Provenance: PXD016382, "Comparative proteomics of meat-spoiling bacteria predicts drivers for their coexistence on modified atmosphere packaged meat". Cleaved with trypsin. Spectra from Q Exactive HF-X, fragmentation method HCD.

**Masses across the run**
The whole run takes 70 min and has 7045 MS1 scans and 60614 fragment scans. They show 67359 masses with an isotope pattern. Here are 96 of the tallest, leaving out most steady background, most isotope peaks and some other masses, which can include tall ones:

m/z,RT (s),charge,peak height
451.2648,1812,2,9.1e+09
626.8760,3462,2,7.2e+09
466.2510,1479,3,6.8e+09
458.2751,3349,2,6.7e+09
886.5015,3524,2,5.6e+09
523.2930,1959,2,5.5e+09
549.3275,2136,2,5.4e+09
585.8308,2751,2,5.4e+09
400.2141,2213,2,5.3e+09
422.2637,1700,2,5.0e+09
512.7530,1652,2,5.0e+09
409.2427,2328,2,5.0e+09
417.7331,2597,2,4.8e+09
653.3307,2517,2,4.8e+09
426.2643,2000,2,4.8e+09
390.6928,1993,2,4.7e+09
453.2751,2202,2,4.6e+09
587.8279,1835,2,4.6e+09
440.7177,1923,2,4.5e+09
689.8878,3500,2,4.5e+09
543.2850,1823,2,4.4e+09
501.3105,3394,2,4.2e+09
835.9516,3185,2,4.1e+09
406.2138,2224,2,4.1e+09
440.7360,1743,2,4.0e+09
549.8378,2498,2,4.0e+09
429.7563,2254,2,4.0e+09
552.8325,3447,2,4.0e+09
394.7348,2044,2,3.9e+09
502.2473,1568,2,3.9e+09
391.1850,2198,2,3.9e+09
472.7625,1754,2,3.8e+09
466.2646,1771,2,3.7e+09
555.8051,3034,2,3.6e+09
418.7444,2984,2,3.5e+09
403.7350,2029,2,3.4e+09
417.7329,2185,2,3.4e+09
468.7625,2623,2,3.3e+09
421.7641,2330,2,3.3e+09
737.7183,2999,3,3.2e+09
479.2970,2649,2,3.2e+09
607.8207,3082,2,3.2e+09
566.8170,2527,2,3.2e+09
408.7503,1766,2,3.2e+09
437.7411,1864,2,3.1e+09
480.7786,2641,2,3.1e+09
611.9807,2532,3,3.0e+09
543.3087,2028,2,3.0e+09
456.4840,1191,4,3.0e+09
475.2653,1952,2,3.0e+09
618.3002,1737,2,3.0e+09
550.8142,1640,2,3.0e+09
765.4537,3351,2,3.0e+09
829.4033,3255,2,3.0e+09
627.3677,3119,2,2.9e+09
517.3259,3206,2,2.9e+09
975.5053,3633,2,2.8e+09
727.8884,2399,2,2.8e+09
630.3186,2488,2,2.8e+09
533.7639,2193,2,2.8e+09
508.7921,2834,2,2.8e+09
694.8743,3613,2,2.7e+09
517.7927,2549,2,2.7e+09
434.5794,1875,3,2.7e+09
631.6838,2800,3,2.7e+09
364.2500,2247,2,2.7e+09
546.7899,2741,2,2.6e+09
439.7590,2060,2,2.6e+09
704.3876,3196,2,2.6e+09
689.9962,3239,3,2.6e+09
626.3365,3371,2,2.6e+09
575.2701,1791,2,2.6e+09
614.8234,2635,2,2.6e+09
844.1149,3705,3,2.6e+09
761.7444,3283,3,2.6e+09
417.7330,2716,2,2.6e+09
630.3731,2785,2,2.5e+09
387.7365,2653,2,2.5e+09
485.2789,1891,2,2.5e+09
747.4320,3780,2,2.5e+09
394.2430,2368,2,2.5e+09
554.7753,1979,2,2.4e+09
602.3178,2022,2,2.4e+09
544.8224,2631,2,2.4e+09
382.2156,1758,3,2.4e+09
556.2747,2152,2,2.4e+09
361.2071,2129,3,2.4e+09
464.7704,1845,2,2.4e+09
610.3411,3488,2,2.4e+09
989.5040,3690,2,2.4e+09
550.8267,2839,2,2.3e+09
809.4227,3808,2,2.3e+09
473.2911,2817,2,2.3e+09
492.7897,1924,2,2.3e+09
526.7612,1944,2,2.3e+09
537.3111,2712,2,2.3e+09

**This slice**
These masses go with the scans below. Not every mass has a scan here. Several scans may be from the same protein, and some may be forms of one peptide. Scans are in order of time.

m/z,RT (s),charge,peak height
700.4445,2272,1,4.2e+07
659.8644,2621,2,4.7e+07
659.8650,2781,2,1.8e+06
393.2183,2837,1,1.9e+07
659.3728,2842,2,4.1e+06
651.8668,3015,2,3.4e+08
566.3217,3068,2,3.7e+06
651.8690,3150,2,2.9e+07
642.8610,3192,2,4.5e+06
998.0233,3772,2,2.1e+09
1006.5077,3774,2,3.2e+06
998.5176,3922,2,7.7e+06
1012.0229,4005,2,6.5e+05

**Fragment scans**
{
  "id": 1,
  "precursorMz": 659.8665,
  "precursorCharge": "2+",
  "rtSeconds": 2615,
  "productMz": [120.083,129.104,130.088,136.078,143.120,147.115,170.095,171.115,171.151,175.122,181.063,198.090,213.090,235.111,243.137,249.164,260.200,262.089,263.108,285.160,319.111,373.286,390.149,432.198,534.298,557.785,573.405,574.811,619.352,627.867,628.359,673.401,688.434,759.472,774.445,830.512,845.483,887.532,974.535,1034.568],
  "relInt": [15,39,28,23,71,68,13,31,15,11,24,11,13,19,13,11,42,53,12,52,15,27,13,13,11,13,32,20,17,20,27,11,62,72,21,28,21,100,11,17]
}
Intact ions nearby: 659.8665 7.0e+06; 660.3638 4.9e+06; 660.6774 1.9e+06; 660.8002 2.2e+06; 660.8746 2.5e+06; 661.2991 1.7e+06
Identified fragments: 147.115 y1 +K; 260.200 y2 +I; 373.286 y3 +L; 573.405 y5 +SI; 688.434 y6 +N[+0.9840]; 759.472 y7 +A; 830.512 y8 +A; 887.532 y9 +G; 1034.568 y10 +M[+15.9949]; 574.811 y11^2 +N; 171.115 b2 +GI; 285.160 b3 +N; 432.198 b4 +M[+15.9949]; 129.104 y1-H2O; 130.088 y1-NH3; 143.120 a2; 627.867 parent-CH4SO^2; 262.089 internal NM[+15.9949]; 319.111 internal NM[+15.9949]G; 390.149 internal NM[+15.9949]GA
Putative IDs:
#1 GINM[+15.9949]GAAN[+0.9840]SILIK (99%)
Source protein: Enolase (eno, A0AB35G0D6)

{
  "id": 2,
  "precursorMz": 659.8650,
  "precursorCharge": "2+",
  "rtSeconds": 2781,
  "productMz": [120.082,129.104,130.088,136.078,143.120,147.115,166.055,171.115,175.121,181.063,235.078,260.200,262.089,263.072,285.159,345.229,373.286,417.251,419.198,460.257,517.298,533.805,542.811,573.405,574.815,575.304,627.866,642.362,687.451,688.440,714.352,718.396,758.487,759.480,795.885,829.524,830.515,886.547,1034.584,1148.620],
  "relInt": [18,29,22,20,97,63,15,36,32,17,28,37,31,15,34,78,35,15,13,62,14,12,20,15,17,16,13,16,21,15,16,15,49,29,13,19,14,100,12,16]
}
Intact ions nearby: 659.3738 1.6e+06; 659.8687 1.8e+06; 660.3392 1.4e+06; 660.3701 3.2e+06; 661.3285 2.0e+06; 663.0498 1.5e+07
Same precursor as scan 1, but 3 min later. A modification may sit on another residue here, which would move the fragments between the two sites. Shared peaks include that scan's b2, y1, y2, y3, y5 and y11^2.
Identified fragments: 147.115 y1 +K; 260.200 y2 +I; 373.286 y3 +L; 573.405 y5 +SI; 687.451 y6 +N; 758.487 y7 +A; 829.524 y8 +A; 886.547 y9 +G; 517.298 y10^2 +M[+15.9949]; 1148.620 y11 +N[+0.9840]; 574.815 y11^2; 171.115 b2 +GI; 129.104 y1-H2O; 130.088 y1-NH3; 542.811 y11-CH4SO^2; 143.120 a2; 627.866 parent-CH4SO^2; 235.078 internal N[+0.9840]M[+15.9949]-CO; 263.072 internal N[+0.9840]M[+15.9949]
Putative IDs:
#1 GIN[+0.9840]M[+15.9949]GAANSILIK (98%)
Source protein: Enolase (eno, A0AB35G0D6)

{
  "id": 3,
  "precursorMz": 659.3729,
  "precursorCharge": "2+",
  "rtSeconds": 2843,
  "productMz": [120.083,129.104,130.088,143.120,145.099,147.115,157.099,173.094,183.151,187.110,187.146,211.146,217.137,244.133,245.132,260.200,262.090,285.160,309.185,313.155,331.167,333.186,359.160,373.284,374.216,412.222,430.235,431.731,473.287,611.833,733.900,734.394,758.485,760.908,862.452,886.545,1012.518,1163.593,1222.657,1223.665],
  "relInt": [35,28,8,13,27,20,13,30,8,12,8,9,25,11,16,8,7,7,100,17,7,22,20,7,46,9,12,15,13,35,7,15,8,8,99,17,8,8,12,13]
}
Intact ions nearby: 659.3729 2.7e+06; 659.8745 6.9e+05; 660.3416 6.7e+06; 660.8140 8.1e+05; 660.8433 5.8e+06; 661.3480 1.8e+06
Against scan 2, this peptide measures about 0.98 Da lighter. Recurring here: scan 2's y1, y2, y3, y7 and y9.
Identified fragments: 147.115 y1 +K; 260.200 y2 +I; 373.284 y3 +L; 758.485 y7; 886.545 y9 +GA; 285.160 b3 +GIN; 129.104 y1-H2O; 130.088 y1-NH3; 143.120 a2
Putative IDs:
#1 GINM[+15.9949]GAANSILIK (90%)
Source protein: Enolase (eno, A0AB35G0D6)

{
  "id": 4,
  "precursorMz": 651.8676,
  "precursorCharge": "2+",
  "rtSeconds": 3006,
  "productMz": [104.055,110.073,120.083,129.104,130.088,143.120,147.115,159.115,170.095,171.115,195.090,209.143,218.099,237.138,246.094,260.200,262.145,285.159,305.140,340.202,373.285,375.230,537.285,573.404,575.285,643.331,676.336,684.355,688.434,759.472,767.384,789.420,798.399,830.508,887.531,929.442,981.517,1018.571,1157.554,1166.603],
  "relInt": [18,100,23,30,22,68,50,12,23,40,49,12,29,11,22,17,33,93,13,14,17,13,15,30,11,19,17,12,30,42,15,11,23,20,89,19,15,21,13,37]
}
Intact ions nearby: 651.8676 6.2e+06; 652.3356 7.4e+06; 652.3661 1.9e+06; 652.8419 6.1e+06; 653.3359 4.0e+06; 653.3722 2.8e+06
Relative to scan 2, the neutral mass is about 15.99 Da lighter. Recurring here: scan 2's b2, y1, y2, y3 and y5.
Identified fragments: 147.115 y1 +K; 260.200 y2 +I; 373.285 y3 +L; 573.404 y5 +SI; 688.434 y6 +N[+0.9840]; 759.472 y7 +A; 830.508 y8 +A; 887.531 y9 +G; 1018.571 y10 +M; 171.115 b2 +GI; 285.159 b3 +N; 129.104 y1-H2O; 130.088 y1-NH3; 143.120 a2; 218.099 internal NM-CO; 246.094 internal NM; 104.055 imm M
Putative IDs:
#1 GINMGAAN[+0.9840]SILIK (99%)
Source protein: Enolase (eno, A0AB35G0D6)

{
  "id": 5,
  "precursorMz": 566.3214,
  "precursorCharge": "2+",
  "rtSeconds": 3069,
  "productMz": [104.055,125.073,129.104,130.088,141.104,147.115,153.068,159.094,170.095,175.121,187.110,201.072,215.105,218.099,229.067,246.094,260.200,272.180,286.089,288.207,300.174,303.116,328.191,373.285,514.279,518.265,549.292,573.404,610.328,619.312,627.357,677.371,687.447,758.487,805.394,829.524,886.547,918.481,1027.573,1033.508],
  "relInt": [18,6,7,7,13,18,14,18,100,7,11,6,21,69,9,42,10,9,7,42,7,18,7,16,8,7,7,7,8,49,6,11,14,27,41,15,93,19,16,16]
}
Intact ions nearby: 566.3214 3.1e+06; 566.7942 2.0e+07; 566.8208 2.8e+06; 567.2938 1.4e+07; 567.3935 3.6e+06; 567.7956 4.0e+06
Against scan 4, this peptide measures about 171.09 Da lighter. The peaks in common include scan 4's y1, y2, y3 and y5.
Identified fragments: 147.115 y1 +K; 260.200 y2 +I; 373.285 y3 +L; 573.404 y5 +SI; 687.447 y6 +N; 758.487 y7 +A; 829.524 y8 +A; 886.547 y9 +G; 246.094 b2 +NM; 303.116 b3 +G; 129.104 y1-H2O; 130.088 y1-NH3; 229.067 b2-NH3; 286.089 b3-NH3; 218.099 a2; 104.055 imm M
Putative IDs:
#1 NMGAANSILIK (99%)
Source protein: Enolase (eno, A0AB35G0D6)

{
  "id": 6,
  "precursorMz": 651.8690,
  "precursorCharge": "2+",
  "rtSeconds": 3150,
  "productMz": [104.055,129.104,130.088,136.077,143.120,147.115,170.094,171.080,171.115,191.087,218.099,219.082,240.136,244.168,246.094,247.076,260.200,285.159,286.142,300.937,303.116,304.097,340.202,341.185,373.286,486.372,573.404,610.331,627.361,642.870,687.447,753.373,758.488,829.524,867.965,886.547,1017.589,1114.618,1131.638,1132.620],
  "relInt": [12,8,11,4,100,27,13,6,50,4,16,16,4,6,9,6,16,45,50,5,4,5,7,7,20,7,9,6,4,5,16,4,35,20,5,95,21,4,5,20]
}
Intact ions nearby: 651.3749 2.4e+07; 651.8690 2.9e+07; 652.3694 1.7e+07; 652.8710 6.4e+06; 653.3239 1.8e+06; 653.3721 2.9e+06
The same precursor as scan 4, but 2 min later. A modification may sit on another residue here, which would move the fragments between the two sites. Recurring here: scan 4's b2, y1, y2, y3 and y5.
Identified fragments: 147.115 y1 +K; 260.200 y2 +I; 373.286 y3 +L; 486.372 y4 +I; 573.404 y5 +S; 687.447 y6 +N; 758.488 y7 +A; 829.524 y8 +A; 886.547 y9 +G; 1017.589 y10 +M; 1132.620 y11 +N[+0.9840]; 171.115 b2 +GI; 286.142 b3 +N[+0.9840]; 129.104 y1-H2O; 130.088 y1-NH3; 143.120 a2; 219.082 internal N[+0.9840]M-CO; 247.076 internal N[+0.9840]M; 104.055 imm M
Putative IDs:
#1 GIN[+0.9840]MGAANSILIK (95%)
Source protein: Enolase (eno, A0AB35G0D6)

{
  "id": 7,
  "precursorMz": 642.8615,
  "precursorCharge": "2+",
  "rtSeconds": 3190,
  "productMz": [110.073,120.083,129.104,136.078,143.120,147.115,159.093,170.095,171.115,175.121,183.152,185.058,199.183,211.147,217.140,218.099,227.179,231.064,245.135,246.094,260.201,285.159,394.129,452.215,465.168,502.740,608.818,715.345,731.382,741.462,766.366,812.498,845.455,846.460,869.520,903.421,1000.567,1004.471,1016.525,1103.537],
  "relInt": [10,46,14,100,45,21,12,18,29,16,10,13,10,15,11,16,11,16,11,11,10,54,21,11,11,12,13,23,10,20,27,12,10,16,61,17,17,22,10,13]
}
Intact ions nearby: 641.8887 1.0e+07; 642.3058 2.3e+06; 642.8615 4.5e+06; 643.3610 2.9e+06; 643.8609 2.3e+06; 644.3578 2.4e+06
Relative to scan 4, the neutral mass is about 18.01 Da lighter. Shared peaks include that scan's b2, b3, y1 and y2. Shifted by that mass: scan 4's y7 to 741.462, y8 to 812.498, y9 to 869.520, y10 to 1000.567.
Identified fragments: 147.115 y1 +K; 260.201 y2 +I; 741.462 y7; 812.498 y8 +A; 869.520 y9 +G; 1000.567 y10 +M; 171.115 b2 +GI; 285.159 b3 +N; 129.104 y1-H2O; 143.120 a2
Putative IDs:
#1 GINMGAAN[-17.0265]SILIK (70%)
Source protein: Enolase (eno, A0AB35G0D6), if the peptide is right

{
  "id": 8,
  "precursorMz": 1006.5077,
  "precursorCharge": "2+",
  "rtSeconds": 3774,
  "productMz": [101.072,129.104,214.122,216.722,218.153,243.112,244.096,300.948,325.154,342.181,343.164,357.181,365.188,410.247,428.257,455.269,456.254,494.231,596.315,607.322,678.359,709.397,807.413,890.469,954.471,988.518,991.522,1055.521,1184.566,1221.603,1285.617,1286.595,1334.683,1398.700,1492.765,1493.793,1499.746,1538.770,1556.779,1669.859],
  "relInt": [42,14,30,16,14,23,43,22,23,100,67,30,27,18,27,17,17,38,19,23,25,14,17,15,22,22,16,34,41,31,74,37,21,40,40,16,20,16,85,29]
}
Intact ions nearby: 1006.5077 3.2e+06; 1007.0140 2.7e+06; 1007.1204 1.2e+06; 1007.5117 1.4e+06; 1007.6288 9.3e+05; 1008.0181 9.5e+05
Identified fragments: 218.153 y2 +AK; 365.188 y3 +M[+15.9949]; 494.231 y4 +E; 607.322 y5 +I; 678.359 y6 +A; 954.471 y8 +FE; 1055.521 y9 +T; 1184.566 y10 +E; 1285.617 y11 +T; 1398.700 y12 +L; 1499.746 y13 +T; 1556.779 y14 +G; 1669.859 y15 +I; 343.164 b3 +VN[+0.9840]Q; 456.254 b4 +I; 129.104 y1-H2O; 890.469 y8-CH4SO; 991.522 y9-CH4SO; 1492.765 y14-CH4SO; 1538.770 y14-H2O; 325.154 b3-H2O; 596.315 b6-H2O; 709.397 b7-H2O; 428.257 a4; 244.096 internal N[+0.9840]Q; 357.181 internal N[+0.9840]QI; 101.072 imm Q
Putative IDs:
#1 VN[+0.9840]QIGTLTETFEAIEM[+15.9949]AK (55%)
#2 VNQ[+0.9840]IGTLTETFEAIEM[+15.9949]AK (35%)
The site of the modification is ambiguous.
Source protein: Enolase (eno, A0AB35G0D6)

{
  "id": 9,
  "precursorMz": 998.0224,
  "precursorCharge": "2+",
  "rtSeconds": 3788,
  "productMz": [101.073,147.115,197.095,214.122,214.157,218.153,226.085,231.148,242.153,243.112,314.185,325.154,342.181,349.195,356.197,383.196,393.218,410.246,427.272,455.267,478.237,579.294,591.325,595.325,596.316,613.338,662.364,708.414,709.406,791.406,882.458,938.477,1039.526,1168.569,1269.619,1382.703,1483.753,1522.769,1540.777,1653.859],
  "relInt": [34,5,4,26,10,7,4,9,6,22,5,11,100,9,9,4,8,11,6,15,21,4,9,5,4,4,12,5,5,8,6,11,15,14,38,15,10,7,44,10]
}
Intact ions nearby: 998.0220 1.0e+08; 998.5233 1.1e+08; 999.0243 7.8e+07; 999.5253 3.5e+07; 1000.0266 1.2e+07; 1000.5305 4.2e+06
Identified fragments: 147.115 y1 +K; 218.153 y2 +A; 349.195 y3 +M; 478.237 y4 +E; 591.325 y5 +I; 662.364 y6 +A; 791.406 y7 +E; 938.477 y8 +F; 1039.526 y9 +T; 1168.569 y10 +E; 1269.619 y11 +T; 1382.703 y12 +L; 1483.753 y13 +T; 1540.777 y14 +G; 1653.859 y15 +I; 214.122 b2 +VN; 342.181 b3 +Q; 455.267 b4 +I; 613.338 b6 +GT; 1522.769 y14-H2O; 882.458 y16-H2O^2; 197.095 b2-NH3; 325.154 b3-NH3; 595.325 b6-H2O; 596.316 b6-NH3; 708.414 b7-H2O; 314.185 a3; 427.272 a4; 214.157 internal QI-CO; 242.153 internal QI; 243.112 internal NQ; 356.197 internal NQI; 101.073 imm Q
Putative IDs:
#1 VNQIGTLTETFEAIEMAK (99%)
Source protein: Enolase (eno, A0AB35G0D6)

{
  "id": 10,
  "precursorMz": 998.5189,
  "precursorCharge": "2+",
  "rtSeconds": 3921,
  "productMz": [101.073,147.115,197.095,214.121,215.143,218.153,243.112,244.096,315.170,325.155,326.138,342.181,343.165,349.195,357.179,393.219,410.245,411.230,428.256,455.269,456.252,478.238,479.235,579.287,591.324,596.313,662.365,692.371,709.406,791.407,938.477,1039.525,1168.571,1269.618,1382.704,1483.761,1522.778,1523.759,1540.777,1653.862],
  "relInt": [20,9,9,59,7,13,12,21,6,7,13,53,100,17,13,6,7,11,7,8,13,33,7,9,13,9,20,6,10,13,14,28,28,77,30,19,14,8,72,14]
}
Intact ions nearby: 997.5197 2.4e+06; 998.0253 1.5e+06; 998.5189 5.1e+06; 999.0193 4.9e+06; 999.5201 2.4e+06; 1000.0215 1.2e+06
Relative to scan 9, this peptide measures about 0.99 Da heavier. Recurring here: that scan's y8, y9, y10, y11, y12, y13, y14 and y15. Shifted by that mass: that scan's b3 to 343.165, b4 to 456.252.
Identified fragments: 147.115 y1 +K; 218.153 y2 +A; 349.195 y3 +M; 478.238 y4 +E; 591.324 y5 +I; 662.365 y6 +A; 791.407 y7 +E; 938.477 y8 +F; 1039.525 y9 +T; 1168.571 y10 +E; 1269.618 y11 +T; 1382.704 y12 +L; 1483.761 y13 +T; 1540.777 y14 +G; 1653.862 y15 +I; 214.121 b2 +VN; 343.165 b3 +Q[+0.9840]; 456.252 b4 +I; 1522.778 y14-H2O; 1523.759 y14-NH3; 197.095 b2-NH3; 325.155 b3-H2O; 326.138 b3-NH3; 596.313 b6-H2O; 315.170 a3; 428.256 a4; 215.143 internal TL; 244.096 internal NQ[+0.9840]; 357.179 internal NQ[+0.9840]I
Putative IDs:
#1 VNQ[+0.9840]IGTLTETFEAIEMAK (80%)
#2 VNQIGTLTETFEAIEMAK with an M+1 precursor (15%)
#3 VN[+0.9840]QIGTLTETFEAIEMAK (5%)
Source protein: Enolase (eno, A0AB35G0D6)

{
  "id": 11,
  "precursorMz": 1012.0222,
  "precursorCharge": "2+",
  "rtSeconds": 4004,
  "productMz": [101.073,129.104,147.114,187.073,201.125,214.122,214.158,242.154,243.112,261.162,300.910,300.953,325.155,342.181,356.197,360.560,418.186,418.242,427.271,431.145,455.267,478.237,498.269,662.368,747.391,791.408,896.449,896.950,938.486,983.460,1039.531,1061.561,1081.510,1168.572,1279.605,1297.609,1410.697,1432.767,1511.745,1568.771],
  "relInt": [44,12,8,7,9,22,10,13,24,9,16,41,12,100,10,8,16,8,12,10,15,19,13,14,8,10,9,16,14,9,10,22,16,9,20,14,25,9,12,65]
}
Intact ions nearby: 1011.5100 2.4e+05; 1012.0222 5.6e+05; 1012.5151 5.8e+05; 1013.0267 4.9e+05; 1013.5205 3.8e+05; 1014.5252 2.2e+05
Relative to scan 9, this peptide measures about 28.00 Da heavier. Recurring here: scan 9's b4, y1, y4, y6, y7, y8, y9 and y10. Shifted by that mass: that scan's y11 to 1297.609, y12 to 1410.697, y13 to 1511.745, y14 to 1568.771.
Identified fragments: 147.114 y1 +K; 478.237 y4 +EMA; 662.368 y6 +AI; 791.408 y7 +E; 938.486 y8 +F; 1039.531 y9 +T; 1168.572 y10 +E; 1297.609 y11 +T[+27.9949]; 1410.697 y12 +L; 1511.745 y13 +T; 1568.771 y14 +G; 214.122 b2 +VN; 342.181 b3 +Q; 455.267 b4 +I; 129.104 y1-H2O; 201.125 y2-NH3; 1279.605 y11-H2O; 896.449 y16-H2O^2; 896.950 y16-NH3^2; 325.155 b3-NH3; 427.271 a4; 214.158 internal QI-CO; 242.154 internal QI; 243.112 internal NQ; 356.197 internal NQI; 101.073 imm Q
Putative IDs:
#1 VNQIGTLT[+27.9949]ETFEAIEMAK (90%)
Source protein: Enolase (eno, A0AB35G0D6)

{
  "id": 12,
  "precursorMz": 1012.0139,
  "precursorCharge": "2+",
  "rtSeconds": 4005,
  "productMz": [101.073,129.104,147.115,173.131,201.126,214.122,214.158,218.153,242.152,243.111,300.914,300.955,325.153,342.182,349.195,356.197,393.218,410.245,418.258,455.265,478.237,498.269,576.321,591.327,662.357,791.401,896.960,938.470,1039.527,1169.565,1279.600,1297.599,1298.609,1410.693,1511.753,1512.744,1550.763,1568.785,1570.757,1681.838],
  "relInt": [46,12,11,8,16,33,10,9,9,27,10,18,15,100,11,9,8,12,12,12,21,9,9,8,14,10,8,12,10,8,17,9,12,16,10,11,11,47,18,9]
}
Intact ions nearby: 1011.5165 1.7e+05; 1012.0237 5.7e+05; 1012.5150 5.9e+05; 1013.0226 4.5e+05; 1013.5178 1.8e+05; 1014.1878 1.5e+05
The same precursor as scan 11 and at about the same time. The peaks in common include that scan's y6, y7, y8, y9, y11, y12, y13 and y14.
Identified fragments: 147.115 y1 +K; 218.153 y2 +A; 349.195 y3 +M; 478.237 y4 +E; 591.327 y5 +I; 662.357 y6 +A; 791.401 y7 +E; 938.470 y8 +F; 1039.527 y9 +T; 1297.599 y11 +T[+27.9949]E; 1410.693 y12 +L; 1511.753 y13 +T; 1568.785 y14 +G; 1681.838 y15 +I; 214.122 b2 +VN; 342.182 b3 +Q; 455.265 b4 +I; 129.104 y1-H2O; 201.126 y2-NH3; 1279.600 y11-H2O; 1550.763 y14-H2O; 896.960 y16-NH3^2; 325.153 b3-NH3; 214.158 internal QI-CO; 242.152 internal QI; 243.111 internal NQ; 356.197 internal NQI; 101.073 imm Q; 1298.609 y11+i; 1512.744 y13+i
Putative IDs:
#1 VNQIGTLT[+27.9949]ETFEAIEMAK (85%)
Source protein: Enolase (eno, A0AB35G0D6)

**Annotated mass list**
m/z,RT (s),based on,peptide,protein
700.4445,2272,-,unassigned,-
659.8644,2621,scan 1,GINM[+15.9949]GAAN[+0.9840]SILIK,eno
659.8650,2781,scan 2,GIN[+0.9840]M[+15.9949]GAANSILIK,eno
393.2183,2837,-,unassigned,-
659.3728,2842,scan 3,GINM[+15.9949]GAANSILIK,eno
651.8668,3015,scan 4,GINMGAAN[+0.9840]SILIK,eno
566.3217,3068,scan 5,NMGAANSILIK,eno
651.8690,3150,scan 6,GIN[+0.9840]MGAANSILIK,eno
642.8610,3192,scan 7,GINMGAAN[-17.0265]SILIK (uncertain),"eno, if the peptide is right"
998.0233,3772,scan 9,VNQIGTLTETFEAIEMAK,eno
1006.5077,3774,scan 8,VN[+0.9840]QIGTLTETFEAIEM[+15.9949]AK (site uncertain),eno
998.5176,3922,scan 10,VNQ[+0.9840]IGTLTETFEAIEMAK (modification uncertain),eno
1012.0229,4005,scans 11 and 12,VNQIGTLT[+27.9949]ETFEAIEMAK,eno

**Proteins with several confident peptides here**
- Scans 1, 2, 3, 4, 5, 6, 8, 9, 10, 11 and 12: 3 peptides of Enolase (eno, A0AB35G0D6). These scans cover residues 329-359 of its 441 residues. Scan 7 may belong here too.